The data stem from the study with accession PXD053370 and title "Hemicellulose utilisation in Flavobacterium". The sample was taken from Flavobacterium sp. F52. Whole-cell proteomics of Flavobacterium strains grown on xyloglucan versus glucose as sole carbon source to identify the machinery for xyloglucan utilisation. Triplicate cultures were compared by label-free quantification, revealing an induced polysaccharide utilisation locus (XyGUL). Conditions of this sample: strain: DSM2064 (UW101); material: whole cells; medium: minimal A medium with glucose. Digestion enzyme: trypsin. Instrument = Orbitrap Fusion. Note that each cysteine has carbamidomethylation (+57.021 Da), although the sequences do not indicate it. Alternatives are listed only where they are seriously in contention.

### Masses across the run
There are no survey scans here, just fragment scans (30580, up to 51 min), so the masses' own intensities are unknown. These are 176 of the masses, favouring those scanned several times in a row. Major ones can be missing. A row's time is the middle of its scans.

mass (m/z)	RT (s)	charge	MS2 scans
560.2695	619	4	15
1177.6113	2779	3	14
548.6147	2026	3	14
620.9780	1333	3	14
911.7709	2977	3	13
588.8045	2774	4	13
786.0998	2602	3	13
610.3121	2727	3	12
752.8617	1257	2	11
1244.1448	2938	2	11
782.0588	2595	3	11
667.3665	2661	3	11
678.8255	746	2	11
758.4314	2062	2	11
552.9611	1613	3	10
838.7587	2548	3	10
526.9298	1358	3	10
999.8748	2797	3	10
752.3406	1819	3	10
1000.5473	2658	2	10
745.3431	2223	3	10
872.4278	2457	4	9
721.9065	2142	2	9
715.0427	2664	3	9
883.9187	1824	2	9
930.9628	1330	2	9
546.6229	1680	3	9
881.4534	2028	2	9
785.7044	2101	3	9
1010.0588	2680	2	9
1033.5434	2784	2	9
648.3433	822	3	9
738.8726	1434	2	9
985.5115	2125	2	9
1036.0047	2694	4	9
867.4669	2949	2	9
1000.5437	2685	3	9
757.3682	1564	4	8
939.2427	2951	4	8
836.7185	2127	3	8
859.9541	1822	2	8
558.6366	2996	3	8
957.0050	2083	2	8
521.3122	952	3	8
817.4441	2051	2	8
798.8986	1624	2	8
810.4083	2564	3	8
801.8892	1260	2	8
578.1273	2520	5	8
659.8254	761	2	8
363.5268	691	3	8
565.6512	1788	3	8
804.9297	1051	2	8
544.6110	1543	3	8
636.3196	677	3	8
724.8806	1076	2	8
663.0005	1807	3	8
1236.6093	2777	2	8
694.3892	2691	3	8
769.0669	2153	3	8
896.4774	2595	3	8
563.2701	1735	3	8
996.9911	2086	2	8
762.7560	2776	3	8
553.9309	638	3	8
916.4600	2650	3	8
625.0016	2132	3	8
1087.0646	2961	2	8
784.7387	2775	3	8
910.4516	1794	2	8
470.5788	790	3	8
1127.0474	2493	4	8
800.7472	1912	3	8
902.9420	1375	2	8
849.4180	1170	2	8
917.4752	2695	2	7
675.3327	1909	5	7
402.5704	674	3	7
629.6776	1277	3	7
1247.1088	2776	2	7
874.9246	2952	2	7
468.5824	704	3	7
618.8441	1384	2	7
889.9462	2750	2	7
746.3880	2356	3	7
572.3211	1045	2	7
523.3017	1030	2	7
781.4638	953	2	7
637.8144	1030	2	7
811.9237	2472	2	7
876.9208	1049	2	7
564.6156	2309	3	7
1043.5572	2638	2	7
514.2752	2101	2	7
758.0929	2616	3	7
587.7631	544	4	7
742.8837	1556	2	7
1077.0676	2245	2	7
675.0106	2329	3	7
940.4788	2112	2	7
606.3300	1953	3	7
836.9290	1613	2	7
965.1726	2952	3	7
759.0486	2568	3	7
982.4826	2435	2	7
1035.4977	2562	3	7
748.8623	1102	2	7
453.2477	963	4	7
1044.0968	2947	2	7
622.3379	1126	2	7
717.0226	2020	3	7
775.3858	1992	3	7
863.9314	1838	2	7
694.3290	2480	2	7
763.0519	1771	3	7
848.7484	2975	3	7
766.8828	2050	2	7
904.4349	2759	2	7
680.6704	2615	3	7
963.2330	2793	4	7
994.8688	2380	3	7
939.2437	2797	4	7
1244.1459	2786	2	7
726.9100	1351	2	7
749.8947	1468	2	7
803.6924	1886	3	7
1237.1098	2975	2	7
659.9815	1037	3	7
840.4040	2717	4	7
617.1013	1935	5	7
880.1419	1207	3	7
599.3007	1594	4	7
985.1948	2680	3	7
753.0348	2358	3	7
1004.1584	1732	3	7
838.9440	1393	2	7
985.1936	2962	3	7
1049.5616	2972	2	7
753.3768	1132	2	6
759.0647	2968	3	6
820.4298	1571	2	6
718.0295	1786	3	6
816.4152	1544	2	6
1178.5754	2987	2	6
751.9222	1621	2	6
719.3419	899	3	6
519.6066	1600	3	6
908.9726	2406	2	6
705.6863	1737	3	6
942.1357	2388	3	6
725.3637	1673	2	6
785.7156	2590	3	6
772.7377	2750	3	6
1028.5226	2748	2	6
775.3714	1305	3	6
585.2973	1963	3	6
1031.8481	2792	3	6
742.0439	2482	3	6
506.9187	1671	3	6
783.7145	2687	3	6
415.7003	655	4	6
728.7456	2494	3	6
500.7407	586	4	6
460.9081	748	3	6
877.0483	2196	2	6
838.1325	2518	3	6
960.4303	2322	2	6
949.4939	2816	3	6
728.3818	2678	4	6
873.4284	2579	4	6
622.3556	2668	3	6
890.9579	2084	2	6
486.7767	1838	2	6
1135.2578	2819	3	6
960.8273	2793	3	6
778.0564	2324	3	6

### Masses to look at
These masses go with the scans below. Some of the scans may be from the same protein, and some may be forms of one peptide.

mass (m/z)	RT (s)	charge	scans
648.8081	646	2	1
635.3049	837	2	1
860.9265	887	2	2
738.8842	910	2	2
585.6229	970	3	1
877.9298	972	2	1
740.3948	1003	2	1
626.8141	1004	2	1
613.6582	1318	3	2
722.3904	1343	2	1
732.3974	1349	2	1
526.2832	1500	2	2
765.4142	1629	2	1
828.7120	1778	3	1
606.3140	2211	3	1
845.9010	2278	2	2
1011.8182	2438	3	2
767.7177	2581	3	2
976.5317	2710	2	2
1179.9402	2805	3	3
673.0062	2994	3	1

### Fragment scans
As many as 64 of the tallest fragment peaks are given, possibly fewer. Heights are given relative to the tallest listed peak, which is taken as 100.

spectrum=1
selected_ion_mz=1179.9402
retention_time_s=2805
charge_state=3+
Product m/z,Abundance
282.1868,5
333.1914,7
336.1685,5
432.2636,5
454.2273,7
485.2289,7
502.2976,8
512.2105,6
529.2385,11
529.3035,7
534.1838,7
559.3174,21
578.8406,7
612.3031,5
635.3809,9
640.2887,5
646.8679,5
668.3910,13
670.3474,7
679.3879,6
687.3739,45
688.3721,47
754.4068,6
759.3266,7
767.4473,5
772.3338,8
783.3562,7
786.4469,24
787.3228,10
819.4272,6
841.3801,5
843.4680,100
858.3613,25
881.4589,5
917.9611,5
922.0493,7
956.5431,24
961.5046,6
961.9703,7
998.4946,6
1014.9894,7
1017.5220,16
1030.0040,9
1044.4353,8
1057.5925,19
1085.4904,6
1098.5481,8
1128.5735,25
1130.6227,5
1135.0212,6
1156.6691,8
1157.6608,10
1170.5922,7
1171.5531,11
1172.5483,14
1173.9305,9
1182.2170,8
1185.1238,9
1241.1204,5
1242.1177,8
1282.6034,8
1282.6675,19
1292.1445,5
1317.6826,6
Likeliest peptide: TAYLGYNTLTALPENIDAMESLVTLGVQGNQLK
Estimated confidence: strong
Explained peaks:
int LPEN	454.2273
y4	502.2976
y10 2+	529.3035
y5	559.3174
y11 2+	578.8406
y12 2+	635.3809
int PENIDA	640.2887
y6-NH3	670.3474
y6	687.3739
y7	786.4469
y8	843.4680
y9	956.5431
y10	1057.5925
b10	1098.5481
y21 2+	1128.5735
y11	1156.6691
precursor-H2O 3+	1173.9305
y22 2+	1185.1238
b12	1282.6675
Probably mixed in: WDQVEEAWDAIDTIQQVWK, 2+, precursor 1180.56. Ions: y2 333.1914, y3 432.2636, b4 529.2385, b6 787.3228, b7 858.3613, b8 1044.4353, y9 1130.6227

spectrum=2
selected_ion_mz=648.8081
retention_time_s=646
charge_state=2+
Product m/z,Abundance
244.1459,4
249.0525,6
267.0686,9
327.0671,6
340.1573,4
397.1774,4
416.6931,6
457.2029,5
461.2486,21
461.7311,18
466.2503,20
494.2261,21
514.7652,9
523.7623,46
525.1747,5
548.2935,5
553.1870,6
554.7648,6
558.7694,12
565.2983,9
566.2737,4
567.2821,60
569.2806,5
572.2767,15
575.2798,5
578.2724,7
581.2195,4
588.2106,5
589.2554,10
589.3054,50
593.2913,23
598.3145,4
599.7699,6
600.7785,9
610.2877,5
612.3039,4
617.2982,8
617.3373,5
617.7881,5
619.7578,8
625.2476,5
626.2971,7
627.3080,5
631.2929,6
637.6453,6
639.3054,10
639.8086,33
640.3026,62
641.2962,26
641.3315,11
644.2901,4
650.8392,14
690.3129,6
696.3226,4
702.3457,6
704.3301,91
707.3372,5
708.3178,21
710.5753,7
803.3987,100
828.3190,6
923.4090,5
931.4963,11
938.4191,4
Likeliest peptide: YSDKVDQSAQR
Estimated confidence: very strong
Explained peaks:
y4	461.2486
y8 2+	466.2503
b4	494.2261
y9 2+	523.7623
y10-NH3 2+	558.7694
a5	565.2983
y10 2+	567.2821
y5-NH3	572.2767
b5-H2O	575.2798
y5	589.3054
b5	593.2913
precursor-H2O 2+	639.8086
precursor-NH3 2+	640.3026
b6-H2O	690.3129
y6	704.3301
b6	708.3178
y7	803.3987
b8	923.4090
y8	931.4963

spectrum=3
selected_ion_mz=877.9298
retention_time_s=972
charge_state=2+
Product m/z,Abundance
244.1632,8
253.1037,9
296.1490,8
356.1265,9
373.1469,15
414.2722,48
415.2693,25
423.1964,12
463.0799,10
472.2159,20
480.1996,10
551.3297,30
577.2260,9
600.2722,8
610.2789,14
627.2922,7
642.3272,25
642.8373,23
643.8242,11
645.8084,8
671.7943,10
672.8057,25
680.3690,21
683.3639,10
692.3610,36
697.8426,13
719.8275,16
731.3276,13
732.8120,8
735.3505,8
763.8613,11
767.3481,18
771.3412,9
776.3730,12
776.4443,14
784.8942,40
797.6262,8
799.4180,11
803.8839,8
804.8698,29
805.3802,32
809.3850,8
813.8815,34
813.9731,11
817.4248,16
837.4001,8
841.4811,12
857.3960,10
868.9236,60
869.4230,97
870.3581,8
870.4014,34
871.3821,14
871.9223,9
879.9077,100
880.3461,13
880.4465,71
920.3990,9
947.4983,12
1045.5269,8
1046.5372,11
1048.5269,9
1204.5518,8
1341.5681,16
Likeliest peptide: WGEVHTVEHEHPLGK
Estimated confidence: very strong
Explained peaks:
b3	373.1469
y4	414.2722
int GEVH	423.1964
b4	472.2159
y5	551.3297
y11 2+	642.3272
y6	680.3690
b12 2+	719.8275
b13 2+	776.3730
y14 2+	784.8942
y7-H2O	799.4180
b14 2+	804.8698
b7	809.3850
y7	817.4248
precursor-H2O 2+	868.9236
precursor-NH3 2+	869.4230
y9	1045.5269
y9 13C	1046.5372
b10	1204.5518

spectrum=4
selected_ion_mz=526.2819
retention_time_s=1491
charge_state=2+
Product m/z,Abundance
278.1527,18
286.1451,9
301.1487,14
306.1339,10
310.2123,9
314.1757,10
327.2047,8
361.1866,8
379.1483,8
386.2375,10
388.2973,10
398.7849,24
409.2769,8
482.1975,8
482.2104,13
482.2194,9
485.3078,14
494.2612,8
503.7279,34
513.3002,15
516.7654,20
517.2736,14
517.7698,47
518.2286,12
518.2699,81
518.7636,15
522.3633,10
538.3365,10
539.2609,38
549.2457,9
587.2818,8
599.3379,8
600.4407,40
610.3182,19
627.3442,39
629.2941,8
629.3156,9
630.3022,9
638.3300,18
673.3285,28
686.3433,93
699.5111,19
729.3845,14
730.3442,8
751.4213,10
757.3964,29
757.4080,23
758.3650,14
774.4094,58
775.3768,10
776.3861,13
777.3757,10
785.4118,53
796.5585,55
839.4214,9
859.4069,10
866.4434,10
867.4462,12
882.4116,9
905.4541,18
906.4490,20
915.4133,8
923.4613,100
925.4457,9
Likeliest peptide: KGDLVNFMK
Estimated confidence: very strong
Explained peaks:
y2	278.1527
b3	301.1487
b6 2+	314.1757
int VNF	361.1866
a5	485.3078
b5	513.3002
precursor-H2O 2+	517.2736
precursor-NH3 2+	517.7698
y4	539.2609
b6-NH3	610.3182
b6	627.3442
y5	638.3300
y6	751.4213
b7-NH3	757.3964
b7	774.4094
y7	866.4434
b8	905.4541
y8-NH3	906.4490
y8	923.4613

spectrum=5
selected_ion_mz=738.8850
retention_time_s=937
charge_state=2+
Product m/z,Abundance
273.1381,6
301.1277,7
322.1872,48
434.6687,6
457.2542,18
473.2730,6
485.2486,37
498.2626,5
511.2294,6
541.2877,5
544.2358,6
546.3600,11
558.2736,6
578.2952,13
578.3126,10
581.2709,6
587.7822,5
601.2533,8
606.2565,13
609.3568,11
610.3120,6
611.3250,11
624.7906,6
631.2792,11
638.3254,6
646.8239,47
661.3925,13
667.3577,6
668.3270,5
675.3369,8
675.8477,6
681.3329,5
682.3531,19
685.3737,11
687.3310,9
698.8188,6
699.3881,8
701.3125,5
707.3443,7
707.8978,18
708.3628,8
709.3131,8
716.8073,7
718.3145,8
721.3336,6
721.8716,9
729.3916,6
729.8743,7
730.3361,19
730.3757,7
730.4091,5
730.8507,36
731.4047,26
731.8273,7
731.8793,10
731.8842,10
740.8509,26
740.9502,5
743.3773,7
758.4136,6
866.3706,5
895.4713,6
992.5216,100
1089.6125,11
Likeliest peptide: LAHYPHNENIIR
Estimated confidence: very strong
Explained peaks:
b3	322.1872
a4	457.2542
b4	485.2486
y9 2+	578.2952
y10 2+	646.8239
y11 2+	682.3531
precursor-H2O 2+	729.8743
precursor-NH3 2+	730.3757
y6	758.4136
y7	895.4713
y8	992.5216

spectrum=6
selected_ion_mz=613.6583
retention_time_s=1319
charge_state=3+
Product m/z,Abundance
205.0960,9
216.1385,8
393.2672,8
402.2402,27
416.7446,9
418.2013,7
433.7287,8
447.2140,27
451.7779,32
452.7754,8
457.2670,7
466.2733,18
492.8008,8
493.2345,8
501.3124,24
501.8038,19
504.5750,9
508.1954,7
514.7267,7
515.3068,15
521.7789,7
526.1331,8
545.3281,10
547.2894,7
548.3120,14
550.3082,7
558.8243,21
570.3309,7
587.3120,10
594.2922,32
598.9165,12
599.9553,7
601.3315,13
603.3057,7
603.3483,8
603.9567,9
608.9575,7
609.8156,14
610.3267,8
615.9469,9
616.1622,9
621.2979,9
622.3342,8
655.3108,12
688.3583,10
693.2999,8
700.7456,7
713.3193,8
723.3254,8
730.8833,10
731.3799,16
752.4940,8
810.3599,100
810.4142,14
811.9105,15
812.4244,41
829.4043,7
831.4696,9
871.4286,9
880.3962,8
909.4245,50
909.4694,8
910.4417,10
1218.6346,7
Likeliest peptide: SKYNKPIVVSEFGGDAK
Estimated confidence: very strong
Explained peaks:
int FG	205.0960
b2	216.1385
y5	447.2140
b8-NH3 2+	457.2670
b4	493.2345
b9 2+	515.3068
b10-NH3 2+	550.3082
b10 2+	558.8243
y6	594.2922
y12 2+	609.8156
b12-NH3 2+	688.3583
y7	723.3254
y14 2+	730.8833
y14 2+ 13C	731.3799
y8	810.3599
y15 2+	812.4244
b7	831.4696
y9	909.4245
y12	1218.6346

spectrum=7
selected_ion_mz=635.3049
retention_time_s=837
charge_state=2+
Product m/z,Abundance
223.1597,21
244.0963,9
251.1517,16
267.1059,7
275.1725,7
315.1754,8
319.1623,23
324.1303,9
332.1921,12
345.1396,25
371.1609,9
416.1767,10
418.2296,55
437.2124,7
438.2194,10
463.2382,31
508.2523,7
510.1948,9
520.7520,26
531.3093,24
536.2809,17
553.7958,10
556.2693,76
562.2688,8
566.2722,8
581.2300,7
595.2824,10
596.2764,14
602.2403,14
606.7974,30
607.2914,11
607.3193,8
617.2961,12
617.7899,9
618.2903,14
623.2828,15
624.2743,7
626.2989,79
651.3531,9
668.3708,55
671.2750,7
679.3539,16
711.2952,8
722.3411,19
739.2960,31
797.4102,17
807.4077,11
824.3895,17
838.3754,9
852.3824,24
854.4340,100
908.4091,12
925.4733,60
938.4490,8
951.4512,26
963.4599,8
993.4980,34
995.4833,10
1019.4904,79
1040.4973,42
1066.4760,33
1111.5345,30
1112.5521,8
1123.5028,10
Likeliest peptide: GTADAGEHIVDGK
Estimated confidence: very strong
Explained peaks:
int HI	251.1517
int EH	267.1059
y3	319.1623
int GEH	324.1303
b4	345.1396
b5	416.1767
y4	418.2296
int GEHI	437.2124
y9 2+	463.2382
y10 2+	520.7520
y5	531.3093
y11 2+	556.2693
b7	602.2403
y12 2+	606.7974
precursor-H2O 2+	626.2989
y6	668.3708
b8	739.2960
y7	797.4102
a9	824.3895
b9	852.3824
y8	854.4340
y9	925.4733
b10	951.4512
y10	1040.4973
b11	1066.4760
y11	1111.5345
b12	1123.5028

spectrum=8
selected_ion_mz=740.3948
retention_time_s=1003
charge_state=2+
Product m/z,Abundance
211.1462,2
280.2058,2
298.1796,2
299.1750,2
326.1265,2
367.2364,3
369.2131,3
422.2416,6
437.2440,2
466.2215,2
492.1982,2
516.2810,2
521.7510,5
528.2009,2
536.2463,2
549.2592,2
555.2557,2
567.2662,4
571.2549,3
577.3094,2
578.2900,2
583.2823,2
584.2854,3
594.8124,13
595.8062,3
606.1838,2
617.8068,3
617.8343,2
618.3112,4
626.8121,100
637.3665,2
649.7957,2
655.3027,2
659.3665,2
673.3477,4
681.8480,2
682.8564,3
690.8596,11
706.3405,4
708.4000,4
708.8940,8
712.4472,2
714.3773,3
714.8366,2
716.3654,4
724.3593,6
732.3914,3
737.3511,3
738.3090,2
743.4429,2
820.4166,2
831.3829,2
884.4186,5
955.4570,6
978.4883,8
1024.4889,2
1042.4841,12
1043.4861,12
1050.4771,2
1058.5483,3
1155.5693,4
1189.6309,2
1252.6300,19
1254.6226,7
Likeliest peptide: VKPISAFEADM(+15.99)KK
Estimated confidence: very strong
Explained peaks:
b2-NH3	211.1462
int PISA	369.2131
y3	422.2416
int PISAF	516.2810
y9 2+	521.7510
y10 2+	578.2900
y11-CH4SO 2+	594.8124
y11-H2O 2+	617.8068
y11-NH3 2+	618.3112
y11 2+	626.8121
y6-CH4SO	673.3477
y12-H2O 2+	681.8480
y12 2+	690.8596
precursor-CH4SO 2+	708.4000
y6	737.3511
b7	743.4429
y7-CH4SO	820.4166
y7	884.4186
y8	955.4570
y9-CH4SO	978.4883
y9-H2O	1024.4889
y9	1042.4841
y9 13C	1043.4861
b10	1058.5483
y10	1155.5693
y11	1252.6300

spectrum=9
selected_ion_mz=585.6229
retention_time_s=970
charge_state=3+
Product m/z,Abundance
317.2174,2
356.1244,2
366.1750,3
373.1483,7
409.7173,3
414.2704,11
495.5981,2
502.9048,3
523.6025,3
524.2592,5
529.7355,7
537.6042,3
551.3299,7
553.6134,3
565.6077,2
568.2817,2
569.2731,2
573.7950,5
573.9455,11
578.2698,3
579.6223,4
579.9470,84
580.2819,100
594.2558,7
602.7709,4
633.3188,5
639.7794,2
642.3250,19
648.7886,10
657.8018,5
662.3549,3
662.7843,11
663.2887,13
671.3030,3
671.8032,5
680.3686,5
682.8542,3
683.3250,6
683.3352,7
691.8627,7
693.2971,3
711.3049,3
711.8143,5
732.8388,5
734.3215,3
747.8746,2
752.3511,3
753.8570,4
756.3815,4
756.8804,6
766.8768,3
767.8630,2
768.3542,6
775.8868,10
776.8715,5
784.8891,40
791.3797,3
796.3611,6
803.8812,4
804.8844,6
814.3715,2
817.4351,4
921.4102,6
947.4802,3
Same neutral mass as scan 3, in a different charge state and at about the same time. The peaks in common include that scan's b3, b14 2+, y4, y5, y6, y7, y11 2+ and y14 2+.
Likeliest peptide: WGEVHTVEHEHPLGK
Estimated confidence: very strong
Explained peaks:
y3	317.2174
int EVH	366.1750
b3	373.1483
y4	414.2704
y5	551.3299
y10 2+	573.7950
precursor-H2O 3+	579.6223
precursor-NH3 3+	579.9470
precursor-NH3 3+ 13C	580.2819
b10 2+	602.7709
y11-H2O 2+	633.3188
y11 2+	642.3250
y6-H2O	662.3549
b11 2+	671.3030
b11 2+ 13C	671.8032
y6	680.3686
y12-H2O 2+	682.8542
y12 2+	691.8627
y13-NH3 2+	747.8746
y13 2+	756.3815
y13 2+ 13C	756.8804
y14-H2O 2+	775.8868
y14 2+	784.8891
b7-H2O	791.3797
b14 2+	804.8844
y7	817.4351

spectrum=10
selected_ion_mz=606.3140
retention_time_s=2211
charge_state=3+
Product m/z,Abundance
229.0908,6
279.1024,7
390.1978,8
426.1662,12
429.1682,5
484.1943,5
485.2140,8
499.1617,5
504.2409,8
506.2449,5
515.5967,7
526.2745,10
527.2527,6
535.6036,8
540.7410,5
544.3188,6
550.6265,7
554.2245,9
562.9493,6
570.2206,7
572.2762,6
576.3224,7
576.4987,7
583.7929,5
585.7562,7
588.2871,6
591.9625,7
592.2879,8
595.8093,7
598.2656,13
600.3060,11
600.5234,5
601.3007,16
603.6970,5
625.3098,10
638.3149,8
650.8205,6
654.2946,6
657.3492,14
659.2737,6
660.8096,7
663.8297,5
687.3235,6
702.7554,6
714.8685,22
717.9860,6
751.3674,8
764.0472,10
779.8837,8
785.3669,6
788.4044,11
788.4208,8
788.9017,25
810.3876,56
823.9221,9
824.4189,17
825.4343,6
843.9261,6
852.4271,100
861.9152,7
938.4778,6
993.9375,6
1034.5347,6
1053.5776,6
Likeliest peptide: IGAFDYVLKPWHNEK
Estimated confidence: very strong
Explained peaks:
y3	390.1978
int FDY	426.1662
b5	504.2409
y4	527.2527
precursor-H2O 3+	600.3060
y10 2+	657.3492
y11 2+	714.8685
y12-NH3 2+	779.8837
y12 2+	788.4044
y6	810.3876
y13 2+	823.9221
y13 2+ 13C	824.4189
y14-NH3 2+	843.9261
y14 2+	852.4271
y7	938.4778
y8-NH3	1034.5347

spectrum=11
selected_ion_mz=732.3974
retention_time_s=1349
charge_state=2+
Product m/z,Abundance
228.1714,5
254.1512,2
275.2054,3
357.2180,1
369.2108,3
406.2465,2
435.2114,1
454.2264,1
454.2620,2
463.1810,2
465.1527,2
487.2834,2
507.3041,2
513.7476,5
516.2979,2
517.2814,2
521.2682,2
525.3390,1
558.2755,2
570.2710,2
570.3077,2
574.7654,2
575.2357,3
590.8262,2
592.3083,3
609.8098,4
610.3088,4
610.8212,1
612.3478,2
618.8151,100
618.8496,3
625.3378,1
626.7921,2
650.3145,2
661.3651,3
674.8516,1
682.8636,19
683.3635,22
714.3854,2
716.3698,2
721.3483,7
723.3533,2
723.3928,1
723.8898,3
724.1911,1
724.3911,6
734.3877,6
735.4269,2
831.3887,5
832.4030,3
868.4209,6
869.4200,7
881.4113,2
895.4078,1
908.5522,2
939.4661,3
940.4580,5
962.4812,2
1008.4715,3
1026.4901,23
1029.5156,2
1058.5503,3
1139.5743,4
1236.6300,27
Compared with scan 8, this peptide measures about 15.99 Da lighter. Recurring here: that scan's b10. Moved by the same mass: that scan's y3 to 406.2465, y6 to 721.3483, y7 to 868.4209, y8 to 939.4661, y9 to 1026.4901.
Likeliest peptide: VKPISAFEADMKK
Estimated confidence: very strong
Explained peaks:
b2	228.1714
y2	275.2054
int PISA	369.2108
y3	406.2465
int FEAD	463.1810
y9 2+	513.7476
y4	521.2682
b5	525.3390
y5	592.3083
y11-H2O 2+	609.8098
y11-NH3 2+	610.3088
y11 2+	618.8151
y12 2+	682.8636
y12 2+ 13C	683.3635
y6	721.3483
precursor-H2O 2+	723.3928
precursor-NH3 2+	723.8898
y7	868.4209
y7 13C	869.4200
y8	939.4661
y9-H2O	1008.4715
y9	1026.4901
b10	1058.5503
y10	1139.5743
y11	1236.6300

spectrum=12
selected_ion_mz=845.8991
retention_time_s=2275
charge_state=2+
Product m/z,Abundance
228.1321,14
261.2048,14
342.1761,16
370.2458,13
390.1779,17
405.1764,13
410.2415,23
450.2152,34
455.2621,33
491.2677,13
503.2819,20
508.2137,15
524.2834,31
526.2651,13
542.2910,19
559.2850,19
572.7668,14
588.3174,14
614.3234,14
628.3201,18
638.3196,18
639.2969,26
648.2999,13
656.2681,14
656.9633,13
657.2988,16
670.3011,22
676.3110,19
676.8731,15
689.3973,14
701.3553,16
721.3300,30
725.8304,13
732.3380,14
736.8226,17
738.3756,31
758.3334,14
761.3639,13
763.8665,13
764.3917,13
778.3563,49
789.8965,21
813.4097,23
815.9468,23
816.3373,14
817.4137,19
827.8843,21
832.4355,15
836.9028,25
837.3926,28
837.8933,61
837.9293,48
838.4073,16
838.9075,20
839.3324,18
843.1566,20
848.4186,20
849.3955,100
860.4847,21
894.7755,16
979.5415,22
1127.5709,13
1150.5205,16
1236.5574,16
Likeliest peptide: GGLNLSNWAGGDVSDTK
Estimated confidence: very strong
Explained peaks:
b3	228.1321
b4	342.1761
y4	450.2152
b5	455.2621
b6-H2O	524.2834
b6	542.2910
b7-H2O	638.3196
y7	721.3300
y14 2+	732.3380
y8	778.3563
precursor-H2O 2+	836.9028
precursor-NH3 2+	837.3926
y9	849.3955
y12	1236.5574

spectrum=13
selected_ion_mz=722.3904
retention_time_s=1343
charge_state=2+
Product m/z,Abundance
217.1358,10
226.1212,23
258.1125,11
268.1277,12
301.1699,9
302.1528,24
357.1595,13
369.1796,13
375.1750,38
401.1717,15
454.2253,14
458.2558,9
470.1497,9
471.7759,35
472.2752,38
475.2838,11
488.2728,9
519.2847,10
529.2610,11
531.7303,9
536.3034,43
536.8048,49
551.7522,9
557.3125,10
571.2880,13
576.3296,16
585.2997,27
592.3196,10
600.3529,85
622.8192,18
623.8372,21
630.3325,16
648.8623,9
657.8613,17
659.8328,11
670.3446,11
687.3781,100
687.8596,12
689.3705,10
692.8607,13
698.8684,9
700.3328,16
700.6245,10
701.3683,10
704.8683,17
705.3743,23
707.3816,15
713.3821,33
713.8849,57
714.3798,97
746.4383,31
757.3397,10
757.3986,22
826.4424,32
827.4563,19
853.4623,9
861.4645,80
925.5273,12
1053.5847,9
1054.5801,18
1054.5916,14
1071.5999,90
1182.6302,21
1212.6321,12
Likeliest peptide: MLGAEVRPALSGSR
Estimated confidence: strong
Explained peaks:
a2	217.1358
b3	302.1528
y9 2+	471.7759
y9 2+ 13C	472.2752
y5	519.2847
y10 2+	536.3034
y10 2+ 13C	536.8048
y7-NH3	670.3446
y7	687.3781
precursor-H2O 2+	713.3821
precursor-NH3 2+	713.8849
b7	757.3986
y8-NH3	826.4424
y9-NH3	925.5273
y10-H2O	1053.5847
y10-NH3	1054.5801
y10	1071.5999
b12	1182.6302

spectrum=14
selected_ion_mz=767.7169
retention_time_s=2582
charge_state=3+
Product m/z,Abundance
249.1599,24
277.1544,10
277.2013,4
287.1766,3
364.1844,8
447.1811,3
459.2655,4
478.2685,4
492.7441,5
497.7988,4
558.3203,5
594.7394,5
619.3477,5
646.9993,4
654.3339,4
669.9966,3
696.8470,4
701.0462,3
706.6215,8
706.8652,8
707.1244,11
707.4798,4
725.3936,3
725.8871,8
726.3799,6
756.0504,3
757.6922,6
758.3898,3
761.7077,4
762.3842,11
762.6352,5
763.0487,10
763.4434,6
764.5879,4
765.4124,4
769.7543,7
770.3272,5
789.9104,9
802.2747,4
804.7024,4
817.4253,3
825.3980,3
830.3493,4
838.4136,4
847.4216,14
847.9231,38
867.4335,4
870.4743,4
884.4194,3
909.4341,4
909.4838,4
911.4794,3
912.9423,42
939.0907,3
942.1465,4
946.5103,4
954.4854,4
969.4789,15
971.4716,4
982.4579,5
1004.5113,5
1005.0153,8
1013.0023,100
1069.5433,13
Likeliest peptide: YLSIMDEPDFKAEFNQLLK
Estimated confidence: strong
Explained peaks:
a2	249.1599
b2	277.1544
b3	364.1844
y10 2+	619.3477
y12 2+	725.3936
precursor-H2O 3+	761.7077
y13 2+	789.9104
y14-H2O 2+	838.4136
y14 2+	847.4216
y15 2+	912.9423
y16 2+	969.4789
y17 2+	1013.0023
y18 2+	1069.5433

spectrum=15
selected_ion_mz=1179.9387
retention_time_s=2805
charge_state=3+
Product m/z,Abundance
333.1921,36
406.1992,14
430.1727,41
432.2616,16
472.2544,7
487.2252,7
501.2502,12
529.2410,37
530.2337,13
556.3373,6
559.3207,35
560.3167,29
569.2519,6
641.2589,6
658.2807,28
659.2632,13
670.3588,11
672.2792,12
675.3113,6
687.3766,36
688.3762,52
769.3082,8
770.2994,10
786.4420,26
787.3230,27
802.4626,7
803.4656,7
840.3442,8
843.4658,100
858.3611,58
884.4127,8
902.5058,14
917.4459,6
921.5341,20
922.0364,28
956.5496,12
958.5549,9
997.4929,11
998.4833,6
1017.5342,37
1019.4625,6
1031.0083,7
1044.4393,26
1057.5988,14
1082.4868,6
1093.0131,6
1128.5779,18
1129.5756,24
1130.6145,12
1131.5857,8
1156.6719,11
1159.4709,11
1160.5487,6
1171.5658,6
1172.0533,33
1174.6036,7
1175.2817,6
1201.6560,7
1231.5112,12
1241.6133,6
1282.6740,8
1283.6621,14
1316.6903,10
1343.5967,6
Same precursor as scan 1 and at about the same time. Recurring here: scan 1's y5, y6, y7, y8, y9, y10, y11 and y21 2+.
Likeliest peptide: TAYLGYNTLTALPENIDAMESLVTLGVQGNQLK
Estimated confidence: strong
Explained peaks:
y5	559.3207
int PENID	569.2519
y6	687.3766
y7	786.4420
y8	843.4658
b8	884.4127
y9	956.5496
b9	997.4929
y10	1057.5988
y21 2+	1128.5779
y11	1156.6719
b12	1282.6740
Probably mixed in: WDQVEEAWDAIDTIQQVWK, 2+, precursor 1180.56. Ions: y2 333.1921, b3 430.1727, y3 432.2616, b4 529.2410, y4 560.3167, b5 658.2807, y5 688.3762, b6 787.3230, b7 858.3611, y7 902.5058, y8 1017.5342, b8 1044.4393, y9 1130.6145, b9 1159.4709, y10 1201.6560

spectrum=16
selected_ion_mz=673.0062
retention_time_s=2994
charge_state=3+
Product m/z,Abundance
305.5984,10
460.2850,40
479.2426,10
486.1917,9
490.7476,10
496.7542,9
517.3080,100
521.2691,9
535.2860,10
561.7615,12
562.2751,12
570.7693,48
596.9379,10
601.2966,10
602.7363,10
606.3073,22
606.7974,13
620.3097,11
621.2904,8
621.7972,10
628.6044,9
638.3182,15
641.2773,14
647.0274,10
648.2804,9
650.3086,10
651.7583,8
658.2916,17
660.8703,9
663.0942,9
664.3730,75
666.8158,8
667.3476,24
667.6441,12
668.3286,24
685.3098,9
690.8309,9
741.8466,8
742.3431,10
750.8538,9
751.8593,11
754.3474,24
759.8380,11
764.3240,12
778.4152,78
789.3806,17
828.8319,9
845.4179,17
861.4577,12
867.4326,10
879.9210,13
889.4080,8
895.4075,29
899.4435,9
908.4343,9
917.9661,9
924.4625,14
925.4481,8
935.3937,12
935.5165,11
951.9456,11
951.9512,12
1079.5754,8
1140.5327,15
Likeliest peptide: LAATHMEIGTDVNFGALTR
Estimated confidence: very strong
Explained peaks:
y4	460.2850
y9 2+	496.7542
y5	517.3080
b11-H2O 2+	561.7615
b11 2+	570.7693
b12 2+	620.3097
y6	664.3730
b13-H2O 2+	668.3286
b14-H2O 2+	741.8466
b14-NH3 2+	742.3431
b14 2+	750.8538
b7	754.3474
y7	778.4152
b8	867.4326
y17-NH3 2+	908.4343
b9	924.4625
b11	1140.5327

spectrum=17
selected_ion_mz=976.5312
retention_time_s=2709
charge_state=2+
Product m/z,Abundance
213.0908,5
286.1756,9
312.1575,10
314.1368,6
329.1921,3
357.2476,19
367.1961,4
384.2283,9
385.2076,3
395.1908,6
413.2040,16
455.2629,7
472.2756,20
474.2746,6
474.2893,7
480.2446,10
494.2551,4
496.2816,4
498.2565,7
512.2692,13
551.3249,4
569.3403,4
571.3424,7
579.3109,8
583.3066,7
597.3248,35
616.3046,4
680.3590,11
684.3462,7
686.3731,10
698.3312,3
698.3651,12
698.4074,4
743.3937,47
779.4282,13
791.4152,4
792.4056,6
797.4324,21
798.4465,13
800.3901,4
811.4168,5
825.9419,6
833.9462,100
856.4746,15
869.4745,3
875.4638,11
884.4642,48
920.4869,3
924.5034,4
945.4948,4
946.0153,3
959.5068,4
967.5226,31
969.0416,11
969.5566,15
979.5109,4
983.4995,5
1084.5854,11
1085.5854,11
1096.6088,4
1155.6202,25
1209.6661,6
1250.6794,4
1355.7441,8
Likeliest peptide: LATPDVTVADLIGDVDPIK
Estimated confidence: very strong
Explained peaks:
b3	286.1756
y3	357.2476
int IGDV	385.2076
int TPDV	413.2040
y4	472.2756
b5-H2O	480.2446
b5	498.2565
int PDVTV	512.2692
y5	571.3424
b6-H2O	579.3109
int PDVTVA	583.3066
b6	597.3248
b7-H2O	680.3590
y6	686.3731
b7	698.3651
y7	743.3937
b8-H2O	779.4282
b8	797.4324
y16 2+	833.9462
y8	856.4746
y17-H2O 2+	875.4638
y17 2+	884.4642
precursor-H2O 2+	967.5226
y9	969.5566
b10	983.4995
y10	1084.5854
y10 13C	1085.5854
y11	1155.6202
b12	1209.6661
y13	1355.7441

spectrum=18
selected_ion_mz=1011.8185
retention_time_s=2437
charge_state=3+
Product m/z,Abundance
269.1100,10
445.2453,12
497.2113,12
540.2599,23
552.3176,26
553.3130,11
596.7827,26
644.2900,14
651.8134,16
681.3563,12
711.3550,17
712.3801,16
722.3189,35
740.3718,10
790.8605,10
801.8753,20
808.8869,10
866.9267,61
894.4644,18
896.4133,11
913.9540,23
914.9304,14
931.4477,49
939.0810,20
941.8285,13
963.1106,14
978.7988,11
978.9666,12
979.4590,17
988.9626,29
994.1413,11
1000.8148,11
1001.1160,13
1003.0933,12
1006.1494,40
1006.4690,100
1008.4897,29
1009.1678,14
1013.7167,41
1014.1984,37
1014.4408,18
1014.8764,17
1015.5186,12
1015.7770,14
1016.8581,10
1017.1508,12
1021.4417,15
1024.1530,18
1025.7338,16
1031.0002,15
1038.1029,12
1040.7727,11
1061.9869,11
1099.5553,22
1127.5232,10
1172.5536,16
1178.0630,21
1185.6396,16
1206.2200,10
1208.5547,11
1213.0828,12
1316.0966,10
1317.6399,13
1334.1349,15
Likeliest peptide: VTSSM(+15.99)AENPKFPISNLEDYNVETYLR
Estimated confidence: strong
Explained peaks:
int FPIS	445.2453
y4	552.3176
y5	681.3563
b15-NH3 2+	801.8753
b16 2+	866.9267
y7	894.4644
b17 2+	931.4477
y25 3+	978.7988
b18 2+	988.9626
precursor-NH3 3+	1006.1494
b19-NH3 2+	1061.9869
y18 2+	1099.5553
b20 2+	1127.5232
y9	1172.5536
b11	1208.5547

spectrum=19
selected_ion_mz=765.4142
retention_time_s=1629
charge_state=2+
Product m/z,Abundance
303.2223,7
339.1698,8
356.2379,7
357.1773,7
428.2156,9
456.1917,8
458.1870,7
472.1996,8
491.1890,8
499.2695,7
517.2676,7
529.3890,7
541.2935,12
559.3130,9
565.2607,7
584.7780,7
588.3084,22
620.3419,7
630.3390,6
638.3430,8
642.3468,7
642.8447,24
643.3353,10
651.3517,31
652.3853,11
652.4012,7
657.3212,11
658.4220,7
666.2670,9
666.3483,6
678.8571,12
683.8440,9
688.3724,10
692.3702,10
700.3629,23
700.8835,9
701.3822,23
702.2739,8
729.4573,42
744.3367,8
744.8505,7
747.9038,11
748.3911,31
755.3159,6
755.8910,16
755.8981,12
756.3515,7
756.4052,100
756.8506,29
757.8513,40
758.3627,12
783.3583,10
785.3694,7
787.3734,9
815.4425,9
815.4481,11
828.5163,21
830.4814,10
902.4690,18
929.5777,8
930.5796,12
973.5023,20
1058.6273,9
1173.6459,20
Likeliest peptide: EVQDETVAEIIRK
Estimated confidence: strong
Explained peaks:
b3-H2O	339.1698
b3	357.1773
b4	472.1996
y4	529.3890
y11-H2O 2+	642.3468
y11-NH3 2+	642.8447
y11 2+	651.3517
y5	658.4220
b12-NH3 2+	683.8440
b12 2+	692.3702
y12 2+	700.8835
y6	729.4573
precursor-H2O 2+	756.4052
b7-H2O	783.3583
y7	828.5163
y8	929.5777
y9	1058.6273
y10	1173.6459
Probably mixed in: SAVTSLASQVANQQK, 2+, precursor 766.40. Ions: y4 517.2676, y5 588.3084, y8 902.4690, y9 973.5023

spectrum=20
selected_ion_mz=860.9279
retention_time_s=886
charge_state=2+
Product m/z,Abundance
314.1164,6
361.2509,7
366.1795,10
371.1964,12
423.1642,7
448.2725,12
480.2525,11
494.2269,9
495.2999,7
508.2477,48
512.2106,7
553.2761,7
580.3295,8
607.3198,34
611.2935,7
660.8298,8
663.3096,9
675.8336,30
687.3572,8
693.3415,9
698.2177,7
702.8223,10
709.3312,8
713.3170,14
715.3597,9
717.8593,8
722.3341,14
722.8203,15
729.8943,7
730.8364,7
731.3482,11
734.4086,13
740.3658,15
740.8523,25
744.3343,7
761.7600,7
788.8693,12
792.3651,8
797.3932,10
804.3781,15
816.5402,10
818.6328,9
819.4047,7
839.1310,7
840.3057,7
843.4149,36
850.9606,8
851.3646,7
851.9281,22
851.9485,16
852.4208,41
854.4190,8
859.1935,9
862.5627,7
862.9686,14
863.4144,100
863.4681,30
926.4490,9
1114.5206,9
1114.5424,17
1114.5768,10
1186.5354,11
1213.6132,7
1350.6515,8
Likeliest peptide: IQEHVSTYNNSSTIK
Estimated confidence: very strong
Explained peaks:
y3	361.2509
int EHV	366.1795
b3	371.1964
y4	448.2725
a4	480.2525
b4	508.2477
b5	607.3198
y12 2+	675.8336
b13-H2O 2+	722.3341
b13-NH3 2+	722.8203
b13 2+	731.3482
y13 2+	740.3658
y14 2+	804.3781
precursor-H2O 2+	851.9281
precursor-NH3 2+	852.4208
y8	926.4490
y10	1114.5424
b10	1186.5354
y11	1213.6132
y12	1350.6515

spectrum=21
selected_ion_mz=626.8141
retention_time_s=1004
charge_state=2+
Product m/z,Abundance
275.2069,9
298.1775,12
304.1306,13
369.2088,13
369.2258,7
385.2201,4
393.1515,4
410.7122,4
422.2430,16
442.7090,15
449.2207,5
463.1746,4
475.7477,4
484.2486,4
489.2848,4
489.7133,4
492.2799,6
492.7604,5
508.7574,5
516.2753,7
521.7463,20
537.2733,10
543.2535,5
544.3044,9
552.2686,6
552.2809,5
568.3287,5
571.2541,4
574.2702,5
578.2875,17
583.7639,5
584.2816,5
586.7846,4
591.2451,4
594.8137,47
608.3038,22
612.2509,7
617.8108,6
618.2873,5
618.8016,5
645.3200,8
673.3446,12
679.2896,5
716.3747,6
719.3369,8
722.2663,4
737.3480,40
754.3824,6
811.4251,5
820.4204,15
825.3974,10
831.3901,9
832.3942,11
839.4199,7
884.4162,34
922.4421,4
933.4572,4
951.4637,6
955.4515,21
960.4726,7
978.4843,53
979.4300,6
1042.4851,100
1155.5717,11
Relative to scan 8, this peptide measures about 227.16 Da lighter. The peaks in common include that scan's y3, y6, y7, y8, y9, y9 2+, y10 and y10 2+. Shifted by that mass: that scan's b7 to 516.2753 (b5 here), b10 to 831.3901 (b8 here).
Likeliest peptide: PISAFEADM(+15.99)KK
Estimated confidence: very strong
Explained peaks:
y2	275.2069
b3	298.1775
b4	369.2088
y7-CH4SO 2+	410.7122
y3	422.2430
y7 2+	442.7090
b5	516.2753
y9 2+	521.7463
y4	537.2733
y5-CH4SO	544.3044
y10 2+	578.2875
precursor-CH4SO 2+	594.8137
y5	608.3038
precursor-H2O 2+	617.8108
b6	645.3200
y6-H2O	719.3369
y6	737.3480
y7-CH4SO	820.4204
b8	831.3901
y7	884.4162
y8	955.4515
y9-CH4SO	978.4843
y9	1042.4851
y10	1155.5717

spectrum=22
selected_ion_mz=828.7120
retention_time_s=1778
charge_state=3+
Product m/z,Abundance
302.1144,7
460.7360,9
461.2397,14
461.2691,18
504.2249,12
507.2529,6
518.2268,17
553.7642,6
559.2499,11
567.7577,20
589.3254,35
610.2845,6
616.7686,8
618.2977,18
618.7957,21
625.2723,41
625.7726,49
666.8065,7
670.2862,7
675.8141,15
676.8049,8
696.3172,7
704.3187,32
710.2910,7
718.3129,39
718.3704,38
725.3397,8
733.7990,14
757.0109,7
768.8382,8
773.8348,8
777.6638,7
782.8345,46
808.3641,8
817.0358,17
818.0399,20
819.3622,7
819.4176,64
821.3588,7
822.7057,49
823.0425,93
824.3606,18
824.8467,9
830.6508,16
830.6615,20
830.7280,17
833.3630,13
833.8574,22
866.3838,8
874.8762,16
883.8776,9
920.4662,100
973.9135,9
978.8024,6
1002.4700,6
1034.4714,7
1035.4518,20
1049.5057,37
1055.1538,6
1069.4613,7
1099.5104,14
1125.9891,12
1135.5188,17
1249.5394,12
Likeliest peptide: TNANYRDAEVDWETTEQNISK
Estimated confidence: very strong
Explained peaks:
int DW	302.1144
y8 2+	460.7360
y4	461.2691
b9 2+	518.2268
b10-NH3 2+	559.2499
b10 2+	567.7577
y5	589.3254
b11-NH3 2+	616.7686
y10 2+	618.2977
y10 2+ 13C	618.7957
b11 2+	625.2723
b11 2+ 13C	625.7726
y11-H2O 2+	666.8065
y11 2+	675.8141
b12 2+	718.3129
y6	718.3704
y12 2+	725.3397
y19 3+	757.0109
b13-H2O 2+	773.8348
b13 2+	782.8345
y7	819.4176
precursor-H2O 3+	822.7057
precursor-NH3 3+	823.0425
b14-H2O 2+	824.3606
b14-NH3 2+	824.8467
b14 2+	833.3630
b14 2+ 13C	833.8574
b15-H2O 2+	874.8762
b15 2+	883.8776
y8	920.4662
b9	1035.4518
y9	1049.5057
b18 2+	1069.4613
y18 2+	1099.5104
b19 2+	1125.9891
b11	1249.5394

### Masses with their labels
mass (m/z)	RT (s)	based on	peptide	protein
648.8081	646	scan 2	YSDKVDQSAQR	-
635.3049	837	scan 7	GTADAGEHIVDGK	DUF1343 domain-containing protein (A0AAC9D154)
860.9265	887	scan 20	IQEHVSTYNNSSTIK	-
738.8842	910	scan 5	LAHYPHNENIIR	Beta-glucuronidase (A0A444VVS8)
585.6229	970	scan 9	WGEVHTVEHEHPLGK	-
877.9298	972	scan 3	WGEVHTVEHEHPLGK	-
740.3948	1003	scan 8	VKPISAFEADM(+15.99)KK	Amino acid permease (A0A444W0W0)
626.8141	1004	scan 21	PISAFEADM(+15.99)KK	Amino acid permease (A0A444W0W0)
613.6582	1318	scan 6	SKYNKPIVVSEFGGDAK	Beta-glucuronidase (A0A444VVS8)
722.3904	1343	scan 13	MLGAEVRPALSGSR	trpB
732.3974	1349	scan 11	VKPISAFEADMKK	Amino acid permease (A0A444W0W0)
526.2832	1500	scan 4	KGDLVNFMK	-
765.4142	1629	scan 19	EVQDETVAEIIRK	-
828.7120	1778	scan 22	TNANYRDAEVDWETTEQNISK	-
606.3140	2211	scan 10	IGAFDYVLKPWHNEK	-
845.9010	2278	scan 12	GGLNLSNWAGGDVSDTK	-
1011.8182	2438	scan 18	VTSSM(+15.99)AENPKFPISNLEDYNVETYLR	-
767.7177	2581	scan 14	YLSIMDEPDFKAEFNQLLK	trpB
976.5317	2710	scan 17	LATPDVTVADLIGDVDPIK	Magnesium chelatase subunit I (A0ABY0M4V5)
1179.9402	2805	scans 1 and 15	TAYLGYNTLTALPENIDAMESLVTLGVQGNQLK	-
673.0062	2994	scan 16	LAATHMEIGTDVNFGALTR	mqo

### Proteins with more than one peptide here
- Scans 5 and 6: 2 peptides of Beta-glucuronidase (NU08_3384, A0A444VVS8, Flavobacterium anhuiense). These scans cover residues 357-368 and 495-511 of its 601 residues.
- Scans 8, 11 and 21: 2 peptides of Amino acid permease (NU08_1209, A0A444W0W0, Flavobacterium anhuiense). These scans cover residues 6-18 of its 490 residues.
- Scans 13 and 14: 2 peptides of Tryptophan synthase beta chain (trpB, A0ABY0LUY4, Flavobacterium anhuiense). These scans cover residues 34-52 and 153-166 of its 393 residues.